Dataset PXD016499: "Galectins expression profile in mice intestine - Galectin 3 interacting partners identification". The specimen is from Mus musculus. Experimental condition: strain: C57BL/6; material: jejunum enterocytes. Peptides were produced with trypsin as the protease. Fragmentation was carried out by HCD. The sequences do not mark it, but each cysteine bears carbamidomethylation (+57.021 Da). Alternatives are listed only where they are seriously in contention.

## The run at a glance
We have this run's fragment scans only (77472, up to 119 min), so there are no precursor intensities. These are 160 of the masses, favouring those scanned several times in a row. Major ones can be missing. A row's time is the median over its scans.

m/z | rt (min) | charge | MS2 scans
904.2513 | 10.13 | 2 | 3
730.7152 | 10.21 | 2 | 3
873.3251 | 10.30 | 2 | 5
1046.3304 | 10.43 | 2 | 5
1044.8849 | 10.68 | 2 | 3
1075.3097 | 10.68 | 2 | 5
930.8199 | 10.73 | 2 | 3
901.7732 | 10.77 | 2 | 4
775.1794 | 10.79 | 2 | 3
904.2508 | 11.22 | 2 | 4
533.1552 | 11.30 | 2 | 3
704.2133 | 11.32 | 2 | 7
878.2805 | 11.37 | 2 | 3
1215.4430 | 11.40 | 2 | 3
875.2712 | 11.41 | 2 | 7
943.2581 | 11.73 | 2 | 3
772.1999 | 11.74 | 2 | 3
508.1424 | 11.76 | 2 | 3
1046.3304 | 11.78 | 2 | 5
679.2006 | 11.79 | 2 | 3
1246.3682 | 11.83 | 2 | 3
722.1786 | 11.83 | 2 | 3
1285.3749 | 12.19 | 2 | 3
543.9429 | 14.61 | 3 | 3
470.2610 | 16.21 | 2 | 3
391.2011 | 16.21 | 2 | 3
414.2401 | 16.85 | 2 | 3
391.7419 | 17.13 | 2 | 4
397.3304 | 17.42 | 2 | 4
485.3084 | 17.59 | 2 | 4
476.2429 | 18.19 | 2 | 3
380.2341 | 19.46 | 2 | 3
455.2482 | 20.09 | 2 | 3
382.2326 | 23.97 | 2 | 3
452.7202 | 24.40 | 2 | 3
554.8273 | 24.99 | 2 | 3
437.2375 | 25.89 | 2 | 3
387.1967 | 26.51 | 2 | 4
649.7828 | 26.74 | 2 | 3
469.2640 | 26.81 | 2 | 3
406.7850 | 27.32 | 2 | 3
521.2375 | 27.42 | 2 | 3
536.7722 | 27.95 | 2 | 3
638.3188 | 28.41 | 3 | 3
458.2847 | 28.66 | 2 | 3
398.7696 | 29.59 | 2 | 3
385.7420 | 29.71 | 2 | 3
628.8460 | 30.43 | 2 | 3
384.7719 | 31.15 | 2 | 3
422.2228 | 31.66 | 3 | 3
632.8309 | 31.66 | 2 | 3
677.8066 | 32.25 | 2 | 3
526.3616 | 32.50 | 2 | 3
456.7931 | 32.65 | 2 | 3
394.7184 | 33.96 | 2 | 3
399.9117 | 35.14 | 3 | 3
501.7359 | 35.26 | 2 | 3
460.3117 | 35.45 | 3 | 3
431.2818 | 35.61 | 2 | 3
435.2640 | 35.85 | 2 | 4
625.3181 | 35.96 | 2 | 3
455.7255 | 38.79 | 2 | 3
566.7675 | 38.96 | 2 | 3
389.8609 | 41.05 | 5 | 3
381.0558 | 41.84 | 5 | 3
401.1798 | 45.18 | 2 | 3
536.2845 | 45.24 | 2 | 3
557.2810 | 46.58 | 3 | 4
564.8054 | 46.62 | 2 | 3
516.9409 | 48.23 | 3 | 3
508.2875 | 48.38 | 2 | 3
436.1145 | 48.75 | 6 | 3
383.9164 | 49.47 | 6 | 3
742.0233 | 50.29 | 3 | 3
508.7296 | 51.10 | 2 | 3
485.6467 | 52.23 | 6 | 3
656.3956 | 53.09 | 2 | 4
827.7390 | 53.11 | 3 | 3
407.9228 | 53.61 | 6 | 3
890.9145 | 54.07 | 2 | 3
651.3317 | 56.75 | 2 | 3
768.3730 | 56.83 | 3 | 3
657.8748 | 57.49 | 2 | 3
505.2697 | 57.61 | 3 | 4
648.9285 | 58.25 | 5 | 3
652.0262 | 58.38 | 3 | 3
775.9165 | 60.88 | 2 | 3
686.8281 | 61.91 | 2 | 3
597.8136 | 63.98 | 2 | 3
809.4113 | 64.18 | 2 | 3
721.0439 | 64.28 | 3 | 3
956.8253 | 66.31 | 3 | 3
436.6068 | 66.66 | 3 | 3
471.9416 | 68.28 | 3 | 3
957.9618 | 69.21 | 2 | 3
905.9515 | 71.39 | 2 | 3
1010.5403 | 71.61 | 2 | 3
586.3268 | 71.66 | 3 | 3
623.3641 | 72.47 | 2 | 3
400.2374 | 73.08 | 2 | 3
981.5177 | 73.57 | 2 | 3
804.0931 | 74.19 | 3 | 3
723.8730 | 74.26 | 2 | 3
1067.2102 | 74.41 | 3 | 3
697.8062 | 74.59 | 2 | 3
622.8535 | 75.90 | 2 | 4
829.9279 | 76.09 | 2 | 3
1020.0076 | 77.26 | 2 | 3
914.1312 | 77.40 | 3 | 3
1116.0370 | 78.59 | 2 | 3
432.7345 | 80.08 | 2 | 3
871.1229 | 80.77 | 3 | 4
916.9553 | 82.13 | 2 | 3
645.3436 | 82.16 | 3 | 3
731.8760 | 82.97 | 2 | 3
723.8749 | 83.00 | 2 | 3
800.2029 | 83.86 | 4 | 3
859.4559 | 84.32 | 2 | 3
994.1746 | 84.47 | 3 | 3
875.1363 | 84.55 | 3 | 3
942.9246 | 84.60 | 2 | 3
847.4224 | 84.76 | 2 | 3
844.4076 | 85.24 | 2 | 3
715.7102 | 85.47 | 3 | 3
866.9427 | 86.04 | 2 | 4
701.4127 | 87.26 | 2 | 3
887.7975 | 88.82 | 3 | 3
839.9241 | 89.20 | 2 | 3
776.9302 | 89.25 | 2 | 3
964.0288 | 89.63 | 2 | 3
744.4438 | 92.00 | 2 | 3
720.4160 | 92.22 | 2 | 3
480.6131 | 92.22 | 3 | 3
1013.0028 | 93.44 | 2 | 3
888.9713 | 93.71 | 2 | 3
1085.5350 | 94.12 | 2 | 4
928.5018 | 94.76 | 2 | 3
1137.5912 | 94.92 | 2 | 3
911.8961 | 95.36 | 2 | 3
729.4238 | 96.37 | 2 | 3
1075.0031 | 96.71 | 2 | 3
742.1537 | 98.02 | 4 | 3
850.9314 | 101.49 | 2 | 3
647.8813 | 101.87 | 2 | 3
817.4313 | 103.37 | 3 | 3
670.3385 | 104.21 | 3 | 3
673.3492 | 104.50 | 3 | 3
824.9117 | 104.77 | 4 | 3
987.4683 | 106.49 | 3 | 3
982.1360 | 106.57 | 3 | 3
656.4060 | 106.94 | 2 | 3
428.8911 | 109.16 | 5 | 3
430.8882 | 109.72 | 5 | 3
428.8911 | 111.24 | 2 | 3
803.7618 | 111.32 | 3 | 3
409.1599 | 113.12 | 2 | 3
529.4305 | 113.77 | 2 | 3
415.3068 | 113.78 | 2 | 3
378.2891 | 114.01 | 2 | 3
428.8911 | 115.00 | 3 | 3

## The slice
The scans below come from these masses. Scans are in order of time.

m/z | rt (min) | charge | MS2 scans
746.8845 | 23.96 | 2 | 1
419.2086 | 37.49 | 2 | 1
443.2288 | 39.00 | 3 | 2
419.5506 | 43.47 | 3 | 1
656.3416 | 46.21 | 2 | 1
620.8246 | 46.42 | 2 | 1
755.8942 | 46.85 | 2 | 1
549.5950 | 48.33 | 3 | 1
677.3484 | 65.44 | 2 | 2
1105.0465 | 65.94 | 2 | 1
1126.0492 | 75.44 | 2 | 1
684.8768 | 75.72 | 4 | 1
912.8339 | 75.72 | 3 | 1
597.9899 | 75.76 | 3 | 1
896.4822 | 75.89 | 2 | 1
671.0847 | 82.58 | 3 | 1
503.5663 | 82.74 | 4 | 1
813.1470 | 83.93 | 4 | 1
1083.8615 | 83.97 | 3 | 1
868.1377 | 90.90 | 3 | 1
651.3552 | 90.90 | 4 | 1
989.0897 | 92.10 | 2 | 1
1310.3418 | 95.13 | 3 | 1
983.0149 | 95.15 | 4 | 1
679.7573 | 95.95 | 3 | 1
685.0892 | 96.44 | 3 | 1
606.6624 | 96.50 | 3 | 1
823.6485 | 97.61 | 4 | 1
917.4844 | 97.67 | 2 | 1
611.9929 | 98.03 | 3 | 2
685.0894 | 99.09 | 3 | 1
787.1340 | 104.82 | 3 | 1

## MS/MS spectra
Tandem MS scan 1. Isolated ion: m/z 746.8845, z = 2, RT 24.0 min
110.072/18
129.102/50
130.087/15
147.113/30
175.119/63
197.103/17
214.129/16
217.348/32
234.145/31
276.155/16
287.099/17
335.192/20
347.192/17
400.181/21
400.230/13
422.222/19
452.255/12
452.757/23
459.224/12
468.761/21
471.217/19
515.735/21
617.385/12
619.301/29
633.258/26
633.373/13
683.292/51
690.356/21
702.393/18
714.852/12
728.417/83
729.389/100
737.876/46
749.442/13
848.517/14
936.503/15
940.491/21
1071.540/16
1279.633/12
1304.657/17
Sequences that fit:
  GRPCKIVEMSTSK: confident, 99%
Ions assigned: 147.113 = y1 +K, 234.145 = y2 +S, 335.192 = y3 +T, 422.222 = y4 +S, 1279.633 = y11, 214.129 = b2 +GR, 471.217 = b4 +PC, 940.491 = b8, 1071.540 = b9 +M, 129.102 = y1-H2O, 130.087 = y1-NH3, 197.103 = b2-NH3, 737.876 = prec-H2O++

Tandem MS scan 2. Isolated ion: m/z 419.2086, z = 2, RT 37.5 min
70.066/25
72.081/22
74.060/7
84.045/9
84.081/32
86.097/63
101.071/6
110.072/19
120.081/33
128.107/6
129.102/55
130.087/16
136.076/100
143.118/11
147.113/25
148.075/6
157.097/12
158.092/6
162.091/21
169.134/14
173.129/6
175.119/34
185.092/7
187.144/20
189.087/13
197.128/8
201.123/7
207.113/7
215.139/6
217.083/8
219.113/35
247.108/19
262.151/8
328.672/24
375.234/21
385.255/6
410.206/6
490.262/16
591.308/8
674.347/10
Sequences that fit:
  [+26.0157]-YGTDLSR: possible, 50%
Ions assigned: 175.119 = y1 +R, 262.151 = y2 +S, 375.234 = y3 +L, 490.262 = y4 +D, 591.308 = y5 +T, 247.108 = b2 +[+26.0157]-YG, 158.092 = y1-NH3, 162.091 = a1, 219.113 = a2, 410.206 = prec-H2O++, 173.129 = int LS-CO, 189.087 = int TD-CO, 201.123 = int LS, 217.083 = int TD, 74.060 = immonium T, 86.097 = immonium L/I, 136.076 = immonium Y

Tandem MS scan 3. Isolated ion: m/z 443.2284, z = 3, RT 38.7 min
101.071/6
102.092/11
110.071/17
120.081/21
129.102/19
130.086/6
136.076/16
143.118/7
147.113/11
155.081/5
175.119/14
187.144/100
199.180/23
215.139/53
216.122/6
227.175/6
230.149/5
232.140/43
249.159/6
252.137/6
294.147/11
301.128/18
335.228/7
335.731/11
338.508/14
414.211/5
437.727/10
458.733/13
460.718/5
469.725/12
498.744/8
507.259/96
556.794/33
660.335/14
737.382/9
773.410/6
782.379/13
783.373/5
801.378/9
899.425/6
Sequences that fit:
  ILYHSSFSVM[+15.9949]K: confident, 99%
Ions assigned: 147.113 = y1 +K, 294.147 = y2 +M[+15.9949], 801.378 = y7, 469.725 = y8++ +H, 227.175 = b2 +IL, 129.102 = y1-H2O, 130.086 = y1-NH3, 230.149 = y2-CH4SO, 737.382 = y7-CH4SO, 783.373 = y7-H2O, 437.727 = y8-CH4SO++, 460.718 = y8-H2O++, 199.180 = a2, 414.211 = int LYH, 110.071 = immonium H, 120.081 = immonium F, 136.076 = immonium Y

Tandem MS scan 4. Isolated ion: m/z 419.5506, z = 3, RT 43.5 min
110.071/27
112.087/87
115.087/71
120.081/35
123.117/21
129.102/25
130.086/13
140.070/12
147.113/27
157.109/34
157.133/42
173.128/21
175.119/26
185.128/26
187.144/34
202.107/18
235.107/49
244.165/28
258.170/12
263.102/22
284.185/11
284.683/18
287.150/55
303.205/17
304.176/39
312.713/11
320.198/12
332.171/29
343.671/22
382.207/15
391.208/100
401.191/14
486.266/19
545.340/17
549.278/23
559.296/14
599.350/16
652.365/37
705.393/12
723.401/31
Sequences that fit: unknown

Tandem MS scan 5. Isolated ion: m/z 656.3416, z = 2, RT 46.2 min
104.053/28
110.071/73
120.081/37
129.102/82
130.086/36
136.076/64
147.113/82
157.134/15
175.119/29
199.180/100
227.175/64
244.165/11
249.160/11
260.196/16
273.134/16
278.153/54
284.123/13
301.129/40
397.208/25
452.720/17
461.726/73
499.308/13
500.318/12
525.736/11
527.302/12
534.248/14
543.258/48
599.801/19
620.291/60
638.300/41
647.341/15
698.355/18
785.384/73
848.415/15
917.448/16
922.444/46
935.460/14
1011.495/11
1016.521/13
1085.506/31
Against scan 3, the neutral mass is about 15.99 Da lighter. Recurring here: that scan's b2 and y1. Shifted by that mass, divided by the ion's charge: scan 3's y2 to 278.153, y7 to 785.384, y8++ to 461.726.
Sequences that fit:
  ILYHSSFSVMK: confident, 99%
Ions assigned: 147.113 = y1 +K, 278.153 = y2 +M, 698.355 = y6, 785.384 = y7 +S, 922.444 = y8 +H, 461.726 = y8++, 1085.506 = y9 +Y, 543.258 = y9++, 599.801 = y10++ +L, 227.175 = b2 +IL, 527.302 = b4 +YH, 935.460 = b8, 129.102 = y1-H2O, 130.086 = y1-NH3, 452.720 = y8-H2O++, 534.248 = y9-H2O++, 917.448 = b8-H2O, 1016.521 = b9-H2O, 199.180 = a2, 647.341 = prec-H2O++, 273.134 = int YH-CO, 301.129 = int YH, 104.053 = immonium M, 110.071 = immonium H, 120.081 = immonium F, 136.076 = immonium Y

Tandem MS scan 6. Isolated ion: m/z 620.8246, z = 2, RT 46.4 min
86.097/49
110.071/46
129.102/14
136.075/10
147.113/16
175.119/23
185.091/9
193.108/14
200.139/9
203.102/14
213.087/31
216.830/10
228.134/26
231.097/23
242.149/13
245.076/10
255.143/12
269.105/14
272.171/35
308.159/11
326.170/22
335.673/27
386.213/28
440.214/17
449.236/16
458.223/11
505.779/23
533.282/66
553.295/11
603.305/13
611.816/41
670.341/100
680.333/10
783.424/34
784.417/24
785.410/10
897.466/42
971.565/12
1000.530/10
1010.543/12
Sequences that fit:
  ETLNLHFNPR: confident, 99%
Ions assigned: 175.119 = y1 +R, 272.171 = y2 +P, 386.213 = y3 +N, 533.282 = y4 +F, 670.341 = y5 +H, 335.673 = y5++, 783.424 = y6 +L, 897.466 = y7 +N, 449.236 = y7++, 1010.543 = y8 +L, 505.779 = y8++, 231.097 = b2 +ET, 458.223 = b4 +LN, 255.143 = y2-NH3, 213.087 = b2-H2O, 326.170 = b3-H2O, 440.214 = b4-H2O, 553.295 = b5-H2O, 203.102 = a2, 611.816 = prec-H2O++, 200.139 = int LN-CO, 228.134 = int LN, 86.097 = immonium L/I, 110.071 = immonium H

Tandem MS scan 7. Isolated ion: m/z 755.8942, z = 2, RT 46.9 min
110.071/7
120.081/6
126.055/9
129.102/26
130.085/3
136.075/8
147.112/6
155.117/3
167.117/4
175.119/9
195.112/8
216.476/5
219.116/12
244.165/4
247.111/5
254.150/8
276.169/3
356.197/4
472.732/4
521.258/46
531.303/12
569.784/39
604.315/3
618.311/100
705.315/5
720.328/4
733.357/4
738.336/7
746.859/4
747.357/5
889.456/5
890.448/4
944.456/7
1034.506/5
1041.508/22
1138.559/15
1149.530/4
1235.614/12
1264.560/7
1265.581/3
Sequences that fit:
  FKPPPPNSDIGWR: confident, 99%
Ions assigned: 175.119 = y1 +R, 531.303 = y4 +IGW, 733.357 = y6 +SD, 944.456 = y8 +PN, 472.732 = y8++, 1041.508 = y9 +P, 521.258 = y9++, 1138.559 = y10 +P, 569.784 = y10++, 1235.614 = y11 +P, 618.311 = y11++, 276.169 = b2 +FK, 356.197 = b3-NH3, 167.117 = int PP-CO, 195.112 = int PP, 120.081 = immonium F

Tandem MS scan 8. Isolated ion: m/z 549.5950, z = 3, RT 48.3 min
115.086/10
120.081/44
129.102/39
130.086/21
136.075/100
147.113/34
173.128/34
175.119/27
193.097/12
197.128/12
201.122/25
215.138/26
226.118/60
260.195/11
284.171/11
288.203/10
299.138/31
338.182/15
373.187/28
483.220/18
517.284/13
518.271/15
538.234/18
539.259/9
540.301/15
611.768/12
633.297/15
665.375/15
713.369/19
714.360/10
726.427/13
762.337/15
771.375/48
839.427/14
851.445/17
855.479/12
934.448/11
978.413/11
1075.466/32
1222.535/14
Sequences that fit: unassigned

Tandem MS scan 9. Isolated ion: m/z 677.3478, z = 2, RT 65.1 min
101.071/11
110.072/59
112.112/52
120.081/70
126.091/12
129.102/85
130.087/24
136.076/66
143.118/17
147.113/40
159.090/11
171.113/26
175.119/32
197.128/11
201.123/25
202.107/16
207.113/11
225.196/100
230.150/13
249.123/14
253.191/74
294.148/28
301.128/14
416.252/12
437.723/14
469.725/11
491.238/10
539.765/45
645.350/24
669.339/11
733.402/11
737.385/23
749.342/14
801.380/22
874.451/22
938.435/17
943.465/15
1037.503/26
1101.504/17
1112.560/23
Against scan 3, this peptide measures about 26.02 Da heavier. Recurring here: scan 3's y1, y2, y7 and y8++. Shifted by that mass: that scan's b2 to 253.191.
Sequences that fit:
  [+26.0157]-ILYHSSFSVM[+15.9949]K: probable, 85%
Ions assigned: 147.113 = y1 +K, 294.148 = y2 +M[+15.9949], 801.380 = y7, 938.435 = y8 +H, 469.725 = y8++, 1101.504 = y9 +Y, 253.191 = b2 +[+26.0157]-IL, 416.252 = b3 +Y, 874.451 = b7, 437.723 = b7++, 129.102 = y1-H2O, 130.087 = y1-NH3, 230.150 = y2-CH4SO, 737.385 = y7-CH4SO, 1037.503 = y9-CH4SO, 943.465 = b8-H2O, 112.112 = a1, 225.196 = a2, 645.350 = prec-CH4SO++, 301.128 = int YH, 110.072 = immonium H, 120.081 = immonium F, 136.076 = immonium Y

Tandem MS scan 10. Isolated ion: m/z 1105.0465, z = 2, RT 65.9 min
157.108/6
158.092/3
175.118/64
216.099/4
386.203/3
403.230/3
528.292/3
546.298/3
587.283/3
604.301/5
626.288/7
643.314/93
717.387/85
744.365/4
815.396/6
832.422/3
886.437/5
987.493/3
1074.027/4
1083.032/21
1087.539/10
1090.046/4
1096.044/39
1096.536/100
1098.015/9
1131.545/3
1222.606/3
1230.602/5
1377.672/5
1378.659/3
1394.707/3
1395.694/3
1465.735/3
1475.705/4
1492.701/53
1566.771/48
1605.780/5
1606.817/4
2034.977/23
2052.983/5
Sequences that fit:
  RGTGGVDTAATGSVFDISNLDR: confident, 99%
Ions assigned: 175.118 = y1 +R, 403.230 = y3 +LD, 604.301 = y5 +SN, 717.387 = y6 +I, 832.422 = y7 +D, 1222.606 = y11, 1394.707 = y13 +AT, 1465.735 = y14 +A, 1566.771 = y15 +T, 2052.983 = y21, 528.292 = b6, 643.314 = b7 +D, 744.365 = b8 +T, 815.396 = b9 +A, 886.437 = b10 +A, 987.493 = b11 +T, 1131.545 = b13 +GS, 1230.602 = b14 +V, 1377.672 = b15 +F, 1492.701 = b16 +D, 1605.780 = b17 +I, 2034.977 = b21, 157.108 = y1-H2O, 158.092 = y1-NH3, 386.203 = y3-NH3, 587.283 = y5-NH3, 626.288 = b7-NH3, 1096.044 = prec-H2O++, 1096.536 = prec-NH3++, 216.099 = int GTG

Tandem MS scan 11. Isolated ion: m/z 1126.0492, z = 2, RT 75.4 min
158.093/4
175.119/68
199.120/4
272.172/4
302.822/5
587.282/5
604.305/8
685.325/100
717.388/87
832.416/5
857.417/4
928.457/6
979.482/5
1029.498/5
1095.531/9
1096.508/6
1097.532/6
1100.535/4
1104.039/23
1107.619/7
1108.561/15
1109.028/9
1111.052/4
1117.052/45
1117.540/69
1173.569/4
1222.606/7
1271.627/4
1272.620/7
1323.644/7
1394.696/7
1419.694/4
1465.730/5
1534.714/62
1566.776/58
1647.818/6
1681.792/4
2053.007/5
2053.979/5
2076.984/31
Relative to scan 10, this peptide measures about 42.01 Da heavier. Shared peaks include that scan's y5, y6, y7, y11, y13, y14, y15 and y21. Shifted by that mass: that scan's b7 to 685.325, b9 to 857.417, b10 to 928.457, b11 to 1029.498, b13 to 1173.569.
Sequences that fit:
  [+42.0106]-RGTGGVDTAATGSVFDISNLDR: probable, 85%
Ions assigned: 175.119 = y1 +R, 604.305 = y5, 717.388 = y6 +I, 832.416 = y7 +D, 979.482 = y8 +F, 1222.606 = y11 +GSV, 1323.644 = y12 +T, 1394.696 = y13 +A, 1465.730 = y14 +A, 1566.776 = y15 +T, 1681.792 = y16 +D, 2053.007 = y21, 199.120 = b1 +[+42.0106]-R, 685.325 = b7, 857.417 = b9 +TA, 928.457 = b10 +A, 1029.498 = b11 +T, 1173.569 = b13 +GS, 587.282 = b13++, 1272.620 = b14 +V, 1419.694 = b15 +F, 1534.714 = b16 +D, 1647.818 = b17 +I, 2076.984 = b21, 158.093 = y1-NH3, 1117.052 = prec-H2O++, 1117.540 = prec-NH3++

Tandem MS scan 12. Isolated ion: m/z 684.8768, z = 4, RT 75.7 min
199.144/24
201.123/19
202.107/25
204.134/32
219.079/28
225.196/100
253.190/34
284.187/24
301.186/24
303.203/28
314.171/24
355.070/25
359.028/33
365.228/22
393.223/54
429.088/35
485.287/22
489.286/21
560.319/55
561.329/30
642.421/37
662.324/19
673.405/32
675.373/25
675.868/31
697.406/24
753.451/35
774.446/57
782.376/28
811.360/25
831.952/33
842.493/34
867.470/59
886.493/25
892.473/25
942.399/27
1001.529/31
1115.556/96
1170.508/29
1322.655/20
Sequences that fit:
  AALHPPALAILSHTPDGATQTIAWVGK: probable, 90%
Ions assigned: 204.134 = y2 +GK, 303.203 = y3 +V, 489.286 = y4 +W, 560.319 = y5 +A, 673.405 = y6 +I, 774.446 = y7 +T, 393.223 = b4, 842.493 = b9, 697.406 = b14++, 831.952 = b17++ +PDG, 867.470 = b18++ +A, 753.451 = b8-H2O, 365.228 = a4

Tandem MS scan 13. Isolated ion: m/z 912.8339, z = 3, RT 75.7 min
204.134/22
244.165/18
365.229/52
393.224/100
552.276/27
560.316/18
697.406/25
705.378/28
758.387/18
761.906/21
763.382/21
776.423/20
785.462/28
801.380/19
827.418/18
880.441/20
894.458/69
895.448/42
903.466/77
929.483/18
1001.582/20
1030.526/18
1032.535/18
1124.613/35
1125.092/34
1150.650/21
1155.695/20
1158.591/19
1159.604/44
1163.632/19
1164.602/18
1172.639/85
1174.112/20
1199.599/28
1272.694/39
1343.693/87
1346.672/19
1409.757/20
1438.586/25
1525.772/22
The same neutral mass as scan 12, at another charge and at about the same time. Recurring here: that scan's b4, b14++, y2 and y5.
Sequences that fit:
  AALHPPALAILSHTPDGATQTIAWVGK: probable, 90%
Ions assigned: 204.134 = y2 +GK, 560.316 = y5 +AWV, 1343.693 = y13, 1172.639 = y23++, 393.224 = b4, 1155.695 = b12, 697.406 = b14++ +HT, 1032.535 = b21++, 1124.613 = b23++ +IA, 1163.632 = y23-H2O++, 365.229 = a4

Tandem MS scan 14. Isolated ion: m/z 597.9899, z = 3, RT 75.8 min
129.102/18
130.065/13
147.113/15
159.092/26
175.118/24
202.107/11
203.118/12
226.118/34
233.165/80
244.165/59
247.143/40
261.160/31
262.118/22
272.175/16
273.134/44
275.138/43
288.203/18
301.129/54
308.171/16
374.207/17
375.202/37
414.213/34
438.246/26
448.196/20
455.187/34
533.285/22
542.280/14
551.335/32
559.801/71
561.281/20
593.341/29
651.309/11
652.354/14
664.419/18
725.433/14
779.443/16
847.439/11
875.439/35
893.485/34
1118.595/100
Sequences that fit:
  LFNWIPQNDLLGHPK: confident, 99%
Ions assigned: 147.113 = y1 +K, 244.165 = y2 +P, 438.246 = y4 +GH, 551.335 = y5 +L, 664.419 = y6 +L, 779.443 = y7 +D, 893.485 = y8 +N, 1118.595 = y10 +PQ, 559.801 = y10++, 261.160 = b2 +LF, 375.202 = b3 +N, 561.281 = b4 +W, 129.102 = y1-H2O, 233.165 = a2, 533.285 = a4, 226.118 = int PQ, 262.118 = int FN, 273.134 = int NW-CO, 301.129 = int NW, 308.171 = int LGH, 414.213 = int NWI, 448.196 = int FNW, 455.187 = int PQND, 159.092 = immonium W

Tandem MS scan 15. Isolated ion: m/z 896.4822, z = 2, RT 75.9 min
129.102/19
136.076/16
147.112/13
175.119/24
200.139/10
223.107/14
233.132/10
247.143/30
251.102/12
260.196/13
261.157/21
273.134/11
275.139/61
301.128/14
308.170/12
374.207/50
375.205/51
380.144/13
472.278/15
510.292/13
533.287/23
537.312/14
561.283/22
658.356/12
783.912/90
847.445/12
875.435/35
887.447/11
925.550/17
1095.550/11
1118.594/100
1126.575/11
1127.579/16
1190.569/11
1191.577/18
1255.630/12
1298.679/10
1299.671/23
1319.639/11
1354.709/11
The same neutral mass as scan 14, at another charge and at about the same time. Recurring here: that scan's b2, b3, b4, y1 and y10.
Sequences that fit:
  LFNWIPQNDLLGHPK: probable, 90%
Ions assigned: 147.112 = y1 +K, 1118.594 = y10, 261.157 = b2 +LF, 375.205 = b3 +N, 561.283 = b4 +W, 1354.709 = b11, 129.102 = y1-H2O, 533.287 = a4, 308.170 = int LGH

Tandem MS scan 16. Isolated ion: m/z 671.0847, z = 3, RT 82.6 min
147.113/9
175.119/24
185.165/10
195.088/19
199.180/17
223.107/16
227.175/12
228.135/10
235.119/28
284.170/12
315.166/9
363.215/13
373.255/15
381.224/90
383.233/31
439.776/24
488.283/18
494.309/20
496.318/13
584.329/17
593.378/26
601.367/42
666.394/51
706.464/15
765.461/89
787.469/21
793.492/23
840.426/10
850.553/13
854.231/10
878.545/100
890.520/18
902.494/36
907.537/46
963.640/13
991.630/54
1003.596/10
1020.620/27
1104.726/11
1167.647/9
Sequences that fit:
  VRIPAEVLILNSIVLPHK: confident, 99%
Ions assigned: 147.113 = y1 +K, 284.170 = y2 +H, 381.224 = y3 +P, 494.309 = y4 +L, 593.378 = y5 +V, 706.464 = y6 +I, 793.492 = y7 +S, 907.537 = y8 +N, 1020.620 = y9 +L, 666.394 = b6, 765.461 = b7 +V, 383.233 = b7++, 878.545 = b8 +L, 439.776 = b8++, 991.630 = b9 +I, 496.318 = b9++, 363.215 = y3-H2O, 1003.596 = y9-NH3, 601.367 = b11-NH3++, 850.553 = a8, 963.640 = a9, 199.180 = int LI-CO, 227.175 = int LI, 228.135 = int LN, 235.119 = int PH, 315.166 = int LNS

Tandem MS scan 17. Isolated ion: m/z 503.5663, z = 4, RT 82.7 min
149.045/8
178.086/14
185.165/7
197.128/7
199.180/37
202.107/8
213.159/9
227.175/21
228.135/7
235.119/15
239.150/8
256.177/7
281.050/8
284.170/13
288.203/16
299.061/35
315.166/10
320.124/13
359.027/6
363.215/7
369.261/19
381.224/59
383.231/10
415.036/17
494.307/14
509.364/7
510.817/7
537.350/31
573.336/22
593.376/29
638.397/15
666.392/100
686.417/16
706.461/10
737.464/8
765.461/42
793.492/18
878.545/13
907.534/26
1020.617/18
Same neutral mass as scan 16, in a different charge state and at about the same time. Recurring here: scan 16's y2, y3, y4, y5, y6, y7, y8 and y9.
Sequences that fit:
  VRIPAEVLILNSIVLPHK: confident, 99%
Ions assigned: 284.170 = y2 +HK, 381.224 = y3 +P, 494.307 = y4 +L, 593.376 = y5 +V, 706.461 = y6 +I, 793.492 = y7 +S, 907.534 = y8 +N, 1020.617 = y9 +L, 510.817 = y9++, 256.177 = b2 +VR, 369.261 = b3 +I, 537.350 = b5 +PA, 666.392 = b6 +E, 765.461 = b7 +V, 383.231 = b7++, 878.545 = b8 +L, 363.215 = y3-H2O, 239.150 = b2-NH3, 638.397 = a6, 737.464 = a7, 185.165 = int VL-CO, 199.180 = int LI-CO, 213.159 = int VL, 227.175 = int LI, 228.135 = int LN, 235.119 = int PH, 315.166 = int LNS

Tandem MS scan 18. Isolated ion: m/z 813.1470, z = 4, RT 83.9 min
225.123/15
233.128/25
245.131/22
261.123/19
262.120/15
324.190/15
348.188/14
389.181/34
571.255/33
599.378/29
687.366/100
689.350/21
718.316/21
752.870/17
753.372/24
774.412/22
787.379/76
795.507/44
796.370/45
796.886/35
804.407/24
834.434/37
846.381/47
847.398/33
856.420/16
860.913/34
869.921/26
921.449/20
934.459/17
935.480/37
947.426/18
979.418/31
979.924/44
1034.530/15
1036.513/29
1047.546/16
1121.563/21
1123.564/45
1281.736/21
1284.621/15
Sequences that fit:
  FNVLHWHIVDDQSFPYQSTTFPELSNK: probable, 90%
Ions assigned: 348.188 = y3 +SNK, 687.366 = y6 +PEL, 834.434 = y7 +F, 935.480 = y8 +T, 1123.564 = y10 +ST, 262.120 = b2 +FN, 934.459 = b7, 1047.546 = b8 +I, 752.870 = b12++, 869.921 = b14++ +SF, 787.379 = b13-H2O++, 860.913 = b14-H2O++, 389.181 = int PYQ, 753.372 = b12++ 13C

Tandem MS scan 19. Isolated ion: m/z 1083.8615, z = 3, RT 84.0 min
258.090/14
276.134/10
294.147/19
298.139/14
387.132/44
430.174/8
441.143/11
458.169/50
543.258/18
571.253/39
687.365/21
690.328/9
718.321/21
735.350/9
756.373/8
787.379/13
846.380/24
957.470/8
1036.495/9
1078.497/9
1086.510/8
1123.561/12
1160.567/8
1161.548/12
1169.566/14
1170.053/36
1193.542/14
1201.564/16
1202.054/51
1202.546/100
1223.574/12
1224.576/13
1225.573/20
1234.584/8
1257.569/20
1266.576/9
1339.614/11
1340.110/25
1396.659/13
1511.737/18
Sequences that fit:
  FNVLHWHIVDDQSFPYQSTTFPELSNK: possible, 60%
Ions assigned: 687.365 = y6, 1123.561 = y10, 1511.737 = y13 +PYQ, 756.373 = y13++, 1234.584 = y11-NH3, 1396.659 = y12-H2O, 787.379 = b13-H2O++

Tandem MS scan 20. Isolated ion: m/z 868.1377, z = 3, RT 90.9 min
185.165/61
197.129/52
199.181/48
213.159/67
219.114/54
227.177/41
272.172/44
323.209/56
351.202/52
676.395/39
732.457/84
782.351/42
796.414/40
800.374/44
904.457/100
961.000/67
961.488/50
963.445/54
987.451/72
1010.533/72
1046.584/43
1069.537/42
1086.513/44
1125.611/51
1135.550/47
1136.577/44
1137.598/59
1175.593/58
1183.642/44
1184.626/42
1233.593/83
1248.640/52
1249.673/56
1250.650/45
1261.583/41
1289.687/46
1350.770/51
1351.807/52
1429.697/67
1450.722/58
Sequences that fit:
  LLQEVVLGMCYLHSLNPPLLHR: possible, 60%
Ions assigned: 732.457 = y6, 904.457 = y15++, 961.000 = y16++ +L, 1010.533 = y17++ +V, 227.177 = b2 +LL, 1137.598 = b20-NH3++, 199.181 = a2

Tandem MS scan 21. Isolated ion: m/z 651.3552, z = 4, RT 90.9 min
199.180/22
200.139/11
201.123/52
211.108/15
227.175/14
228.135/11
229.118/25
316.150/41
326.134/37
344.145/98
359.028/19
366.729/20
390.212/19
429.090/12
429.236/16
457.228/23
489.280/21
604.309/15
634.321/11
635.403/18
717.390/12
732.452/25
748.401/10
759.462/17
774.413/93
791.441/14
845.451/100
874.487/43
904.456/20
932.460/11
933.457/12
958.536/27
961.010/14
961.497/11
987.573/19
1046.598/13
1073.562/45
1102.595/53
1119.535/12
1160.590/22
Sequences that fit:
  LLQEVVLGMCYLHSLNPPLLHR: probable, 90%
Ions assigned: 635.403 = y5, 732.452 = y6 +P, 366.729 = y6++, 1046.598 = y9 +SLN, 904.456 = y15++, 961.010 = y16++ +L, 227.175 = b2 +LL, 199.180 = a2

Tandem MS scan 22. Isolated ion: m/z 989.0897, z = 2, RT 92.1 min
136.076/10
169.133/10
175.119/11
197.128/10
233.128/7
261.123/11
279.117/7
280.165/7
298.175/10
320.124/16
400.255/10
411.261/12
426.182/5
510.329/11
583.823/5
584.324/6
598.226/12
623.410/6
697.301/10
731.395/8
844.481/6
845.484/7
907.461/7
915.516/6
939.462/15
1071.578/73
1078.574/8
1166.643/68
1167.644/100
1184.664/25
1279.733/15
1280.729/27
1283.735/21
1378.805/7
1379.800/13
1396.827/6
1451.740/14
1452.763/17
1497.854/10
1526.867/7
Sequences that fit:
  LGIPVTIVLPEGTSVQVVR: probable, 90%
Ions assigned: 175.119 = y1 +R, 845.484 = y8, 1071.578 = y10 +PE, 1184.664 = y11 +L, 1283.735 = y12 +V, 1396.827 = y13 +I, 1497.854 = y14 +T, 1166.643 = y11-H2O, 1167.644 = y11-NH3, 584.324 = y11-NH3++, 1378.805 = y13-H2O, 1379.800 = y13-NH3, 169.133 = int PV-CO, 197.128 = int PV, 280.165 = int PVT-H2O, 298.175 = int PVT, 411.261 = int IPVT, 510.329 = int PVTIV, 623.410 = int PVTIVL

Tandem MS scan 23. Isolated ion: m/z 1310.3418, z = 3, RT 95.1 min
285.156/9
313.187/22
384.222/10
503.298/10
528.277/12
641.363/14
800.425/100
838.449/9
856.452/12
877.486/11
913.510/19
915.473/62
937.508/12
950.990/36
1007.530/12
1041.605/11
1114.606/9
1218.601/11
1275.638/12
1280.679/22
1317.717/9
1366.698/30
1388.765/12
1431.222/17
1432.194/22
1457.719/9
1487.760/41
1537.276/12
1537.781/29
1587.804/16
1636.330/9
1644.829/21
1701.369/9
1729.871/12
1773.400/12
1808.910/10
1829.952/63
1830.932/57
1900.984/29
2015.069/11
Sequences that fit:
  AAVAASGLNTVLEGDGQFTLLAPTNEAFEKIPAETLNR: confident, 99%
Ions assigned: 503.298 = y4, 800.425 = y7 +PAE, 913.510 = y8 +I, 1041.605 = y9 +K, 1317.717 = y11 +FE, 1388.765 = y12 +A, 1829.952 = y16, 915.473 = y16++, 1900.984 = y17 +A, 950.990 = y17++, 1007.530 = y18++ +L, 1114.606 = y20++ +TL, 1280.679 = y23++ +GQF, 1366.698 = y25++ +GD, 1431.222 = y26++ +E, 1487.760 = y27++ +L, 1537.276 = y28++ +V, 1587.804 = y29++ +T, 1644.829 = y30++ +N, 1701.369 = y31++ +L, 1729.871 = y32++ +G, 1773.400 = y33++ +S, 1808.910 = y34++ +A, 313.187 = b4, 384.222 = b5 +A, 528.277 = b7 +SG, 641.363 = b8 +L, 856.452 = b10 +NT, 1636.330 = y30-NH3++, 838.449 = b10-H2O, 937.508 = b11-H2O, 285.156 = int GLN, 1537.781 = y28++ 13C

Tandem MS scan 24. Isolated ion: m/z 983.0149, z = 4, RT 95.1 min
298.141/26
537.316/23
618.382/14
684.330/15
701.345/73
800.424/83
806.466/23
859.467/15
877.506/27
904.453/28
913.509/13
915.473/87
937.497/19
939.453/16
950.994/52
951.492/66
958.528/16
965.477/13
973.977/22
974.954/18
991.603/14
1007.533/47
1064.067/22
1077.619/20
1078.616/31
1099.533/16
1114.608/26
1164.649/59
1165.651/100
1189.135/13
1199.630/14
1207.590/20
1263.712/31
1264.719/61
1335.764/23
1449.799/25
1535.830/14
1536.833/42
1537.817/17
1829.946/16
Same neutral mass as scan 23, at another charge and at about the same time. Shared peaks include that scan's y7, y8, y16, y16++, y17++, y18++ and y20++.
Sequences that fit:
  AAVAASGLNTVLEGDGQFTLLAPTNEAFEKIPAETLNR: possible, 60%
Ions assigned: 800.424 = y7, 913.509 = y8 +I, 1829.946 = y16, 915.473 = y16++, 950.994 = y17++ +A, 1007.533 = y18++ +L, 1064.067 = y19++ +L, 1114.608 = y20++ +T, 937.497 = b11-H2O, 298.141 = int PAE, 951.492 = y17++ 13C

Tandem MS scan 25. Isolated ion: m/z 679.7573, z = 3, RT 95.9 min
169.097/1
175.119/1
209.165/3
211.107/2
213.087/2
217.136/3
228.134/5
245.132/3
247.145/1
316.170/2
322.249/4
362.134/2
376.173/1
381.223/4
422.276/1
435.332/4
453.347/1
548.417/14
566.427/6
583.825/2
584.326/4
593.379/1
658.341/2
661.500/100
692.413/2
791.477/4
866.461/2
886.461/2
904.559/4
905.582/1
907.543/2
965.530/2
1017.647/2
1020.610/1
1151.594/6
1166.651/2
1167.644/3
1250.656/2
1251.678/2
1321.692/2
Sequences that fit:
  [+26.0157]-VRIPAEVLILNSIVLPHK: unlikely, 25%
Ions assigned: 381.223 = y3 +PHK, 593.379 = y5 +VL, 907.543 = y8 +NSI, 1020.610 = y9 +L, 692.413 = b6, 791.477 = b7 +V, 904.559 = b8 +L, 1017.647 = b9 +I

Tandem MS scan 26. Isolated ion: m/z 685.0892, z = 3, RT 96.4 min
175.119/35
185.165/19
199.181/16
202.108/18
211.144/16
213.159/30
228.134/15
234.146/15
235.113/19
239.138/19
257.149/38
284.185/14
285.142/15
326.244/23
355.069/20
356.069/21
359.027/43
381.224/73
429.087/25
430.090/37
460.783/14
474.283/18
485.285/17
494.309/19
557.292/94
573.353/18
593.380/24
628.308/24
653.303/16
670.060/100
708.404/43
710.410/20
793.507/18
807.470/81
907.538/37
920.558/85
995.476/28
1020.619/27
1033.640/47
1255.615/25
Sequences that fit:
  [+42.0106]-VRIPAEVLILNSIVLPHK: possible, 45%
Ions assigned: 381.224 = y3 +PHK, 494.309 = y4 +L, 593.380 = y5 +V, 907.538 = y8 +NSI, 1020.619 = y9 +L, 708.404 = b6, 807.470 = b7 +V, 920.558 = b8 +L, 460.783 = b8++, 1033.640 = b9 +I, 326.244 = int VLI

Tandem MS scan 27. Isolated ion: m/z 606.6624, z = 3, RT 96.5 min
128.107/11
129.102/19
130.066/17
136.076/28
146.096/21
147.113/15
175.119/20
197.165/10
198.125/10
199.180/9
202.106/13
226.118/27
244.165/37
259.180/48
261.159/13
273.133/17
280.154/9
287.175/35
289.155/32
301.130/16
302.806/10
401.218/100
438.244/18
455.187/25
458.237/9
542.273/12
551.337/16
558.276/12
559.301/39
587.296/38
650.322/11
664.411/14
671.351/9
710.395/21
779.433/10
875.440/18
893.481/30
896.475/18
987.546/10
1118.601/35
Against scan 15, the neutral mass is about 26.02 Da heavier. Recurring here: that scan's y1 and y10. Shifted by that mass: scan 15's b2 to 287.175, b3 to 401.218, b4 to 587.296.
Sequences that fit:
  [+26.0157]-LFNWIPQNDLLGHPK: probable, 90%
Ions assigned: 147.113 = y1 +K, 244.165 = y2 +P, 438.244 = y4 +GH, 664.411 = y6 +LL, 779.433 = y7 +D, 893.481 = y8 +N, 1118.601 = y10 +PQ, 287.175 = b2 +[+26.0157]-LF, 401.218 = b3 +N, 587.296 = b4 +W, 129.102 = y1-H2O, 259.180 = a2, 559.301 = a4, 198.125 = int PQ-CO, 226.118 = int PQ, 273.133 = int NW-CO, 301.130 = int NW, 455.187 = int PQND

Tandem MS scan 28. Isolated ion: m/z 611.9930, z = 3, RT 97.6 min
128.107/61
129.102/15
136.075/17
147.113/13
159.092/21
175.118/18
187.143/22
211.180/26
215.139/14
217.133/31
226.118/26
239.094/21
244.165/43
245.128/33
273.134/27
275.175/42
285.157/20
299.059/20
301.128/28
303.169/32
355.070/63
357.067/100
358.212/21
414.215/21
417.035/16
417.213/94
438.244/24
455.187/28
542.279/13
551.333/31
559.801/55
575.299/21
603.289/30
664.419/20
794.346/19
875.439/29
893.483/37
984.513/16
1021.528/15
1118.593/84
Compared with scan 15, this peptide measures about 42.01 Da heavier. Shared peaks include that scan's y1 and y10. Moved by the same mass: that scan's b2 to 303.169, b3 to 417.213, b4 to 603.289.
Sequences that fit:
  [+42.0106]-LFNWIPQNDLLGHPK: probable, 90%
Ions assigned: 147.113 = y1 +K, 244.165 = y2 +P, 438.244 = y4 +GH, 551.333 = y5 +L, 664.419 = y6 +L, 893.483 = y8 +ND, 1118.593 = y10 +PQ, 559.801 = y10++, 303.169 = b2 +[+42.0106]-LF, 417.213 = b3 +N, 603.289 = b4 +W, 129.102 = y1-H2O, 285.157 = b2-H2O, 128.107 = a1, 275.175 = a2, 575.299 = a4, 226.118 = int PQ, 273.134 = int NW-CO, 301.128 = int NW, 414.215 = int NWI, 455.187 = int PQND, 159.092 = immonium W

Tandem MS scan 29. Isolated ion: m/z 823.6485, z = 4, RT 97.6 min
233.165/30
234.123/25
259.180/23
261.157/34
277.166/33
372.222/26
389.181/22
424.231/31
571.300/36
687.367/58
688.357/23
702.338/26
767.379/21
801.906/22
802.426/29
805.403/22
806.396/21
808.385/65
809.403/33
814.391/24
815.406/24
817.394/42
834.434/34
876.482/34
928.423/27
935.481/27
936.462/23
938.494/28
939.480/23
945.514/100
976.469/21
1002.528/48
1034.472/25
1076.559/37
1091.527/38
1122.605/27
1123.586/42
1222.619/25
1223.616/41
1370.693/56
Sequences that fit: no confident match

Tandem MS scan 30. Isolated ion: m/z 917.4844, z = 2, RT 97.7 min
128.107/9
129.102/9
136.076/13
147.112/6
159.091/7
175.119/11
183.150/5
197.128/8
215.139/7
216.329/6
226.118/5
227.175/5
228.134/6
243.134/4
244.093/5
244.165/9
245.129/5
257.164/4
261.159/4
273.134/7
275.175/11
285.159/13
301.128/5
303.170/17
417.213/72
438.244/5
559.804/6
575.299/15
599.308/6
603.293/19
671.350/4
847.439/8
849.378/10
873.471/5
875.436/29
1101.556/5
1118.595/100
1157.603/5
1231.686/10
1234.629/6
Same neutral mass as scan 28, at another charge and at about the same time. The peaks in common include that scan's b2, b3, b4, y1, y2, y4, y10 and y10++.
Sequences that fit:
  [+42.0106]-LFNWIPQNDLLGHPK: probable, 85%
Ions assigned: 147.112 = y1 +K, 244.165 = y2 +P, 438.244 = y4 +GH, 1118.595 = y10, 559.804 = y10++, 1231.686 = y11 +I, 303.170 = b2 +[+42.0106]-LF, 417.213 = b3 +N, 603.293 = b4 +W, 129.102 = y1-H2O, 285.159 = b2-H2O, 128.107 = a1, 275.175 = a2, 575.299 = a4, 226.118 = int PQ, 227.175 = int LL, 273.134 = int NW-CO, 301.128 = int NW, 159.091 = immonium W

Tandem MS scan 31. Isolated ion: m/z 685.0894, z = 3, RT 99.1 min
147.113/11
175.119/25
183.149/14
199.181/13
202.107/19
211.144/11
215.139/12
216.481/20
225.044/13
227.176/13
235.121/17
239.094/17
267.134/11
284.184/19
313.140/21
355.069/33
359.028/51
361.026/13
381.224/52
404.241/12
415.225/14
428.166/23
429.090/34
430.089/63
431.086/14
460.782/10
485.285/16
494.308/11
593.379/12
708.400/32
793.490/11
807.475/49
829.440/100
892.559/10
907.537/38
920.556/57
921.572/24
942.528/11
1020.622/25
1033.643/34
Sequences that fit:
  [+42.0106]-VRIPAEVLILNSIVLPHK: possible, 45%
Ions assigned: 147.113 = y1 +K, 381.224 = y3 +PH, 494.308 = y4 +L, 593.379 = y5 +V, 793.490 = y7 +SI, 907.537 = y8 +N, 1020.622 = y9 +L, 708.400 = b6, 807.475 = b7 +V, 404.241 = b7++, 920.556 = b8 +L, 460.782 = b8++, 1033.643 = b9 +I, 892.559 = a8

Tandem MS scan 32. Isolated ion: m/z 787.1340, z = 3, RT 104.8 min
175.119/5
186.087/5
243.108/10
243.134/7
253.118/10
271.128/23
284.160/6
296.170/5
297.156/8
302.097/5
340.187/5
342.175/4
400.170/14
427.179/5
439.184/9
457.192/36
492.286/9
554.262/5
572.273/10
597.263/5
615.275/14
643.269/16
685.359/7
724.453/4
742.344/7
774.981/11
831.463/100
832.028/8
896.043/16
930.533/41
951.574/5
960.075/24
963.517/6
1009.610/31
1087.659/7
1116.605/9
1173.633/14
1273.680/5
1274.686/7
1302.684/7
Sequences that fit:
  ANGVVQELTLTLQALGLPRPLR: probable, 90%
Ions assigned: 175.119 = y1 +R, 724.453 = y13++, 774.981 = y14++ +T, 896.043 = y16++ +EL, 960.075 = y17++ +Q, 1009.610 = y18++ +V, 1087.659 = y20++ +GV, 186.087 = b2 +AN, 243.108 = b3 +G, 342.175 = b4 +V, 951.574 = y17-NH3++

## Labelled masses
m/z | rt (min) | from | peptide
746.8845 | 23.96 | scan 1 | GRPCKIVEMSTSK
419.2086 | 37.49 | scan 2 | [+26.0157]-YGTDLSR (uncertain)
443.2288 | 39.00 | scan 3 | ILYHSSFSVM[+15.9949]K
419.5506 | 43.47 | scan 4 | not assigned
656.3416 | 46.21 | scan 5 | ILYHSSFSVMK
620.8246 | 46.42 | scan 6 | ETLNLHFNPR
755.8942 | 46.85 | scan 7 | FKPPPPNSDIGWR
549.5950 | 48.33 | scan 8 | not assigned
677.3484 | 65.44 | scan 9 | [+26.0157]-ILYHSSFSVM[+15.9949]K
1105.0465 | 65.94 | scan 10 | RGTGGVDTAATGSVFDISNLDR
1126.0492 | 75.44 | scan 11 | [+42.0106]-RGTGGVDTAATGSVFDISNLDR
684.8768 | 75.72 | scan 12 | AALHPPALAILSHTPDGATQTIAWVGK
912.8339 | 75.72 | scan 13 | AALHPPALAILSHTPDGATQTIAWVGK
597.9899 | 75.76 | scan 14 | LFNWIPQNDLLGHPK
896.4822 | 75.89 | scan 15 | LFNWIPQNDLLGHPK
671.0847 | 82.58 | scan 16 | VRIPAEVLILNSIVLPHK
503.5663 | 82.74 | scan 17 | VRIPAEVLILNSIVLPHK
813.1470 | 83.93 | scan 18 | FNVLHWHIVDDQSFPYQSTTFPELSNK
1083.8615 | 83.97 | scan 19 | FNVLHWHIVDDQSFPYQSTTFPELSNK (uncertain)
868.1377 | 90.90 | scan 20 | LLQEVVLGMCYLHSLNPPLLHR (uncertain)
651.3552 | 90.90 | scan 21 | LLQEVVLGMCYLHSLNPPLLHR
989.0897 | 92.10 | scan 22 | LGIPVTIVLPEGTSVQVVR
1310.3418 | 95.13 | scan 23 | AAVAASGLNTVLEGDGQFTLLAPTNEAFEKIPAETLNR
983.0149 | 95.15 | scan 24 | AAVAASGLNTVLEGDGQFTLLAPTNEAFEKIPAETLNR (uncertain)
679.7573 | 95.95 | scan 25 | [+26.0157]-VRIPAEVLILNSIVLPHK (only a guess)
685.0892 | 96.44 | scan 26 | [+42.0106]-VRIPAEVLILNSIVLPHK (only a guess)
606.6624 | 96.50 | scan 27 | [+26.0157]-LFNWIPQNDLLGHPK
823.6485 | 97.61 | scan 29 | not assigned
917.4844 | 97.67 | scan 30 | [+42.0106]-LFNWIPQNDLLGHPK
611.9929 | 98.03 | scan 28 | [+42.0106]-LFNWIPQNDLLGHPK
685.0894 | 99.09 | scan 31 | [+42.0106]-VRIPAEVLILNSIVLPHK (only a guess)
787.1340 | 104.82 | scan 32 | ANGVVQELTLTLQALGLPRPLR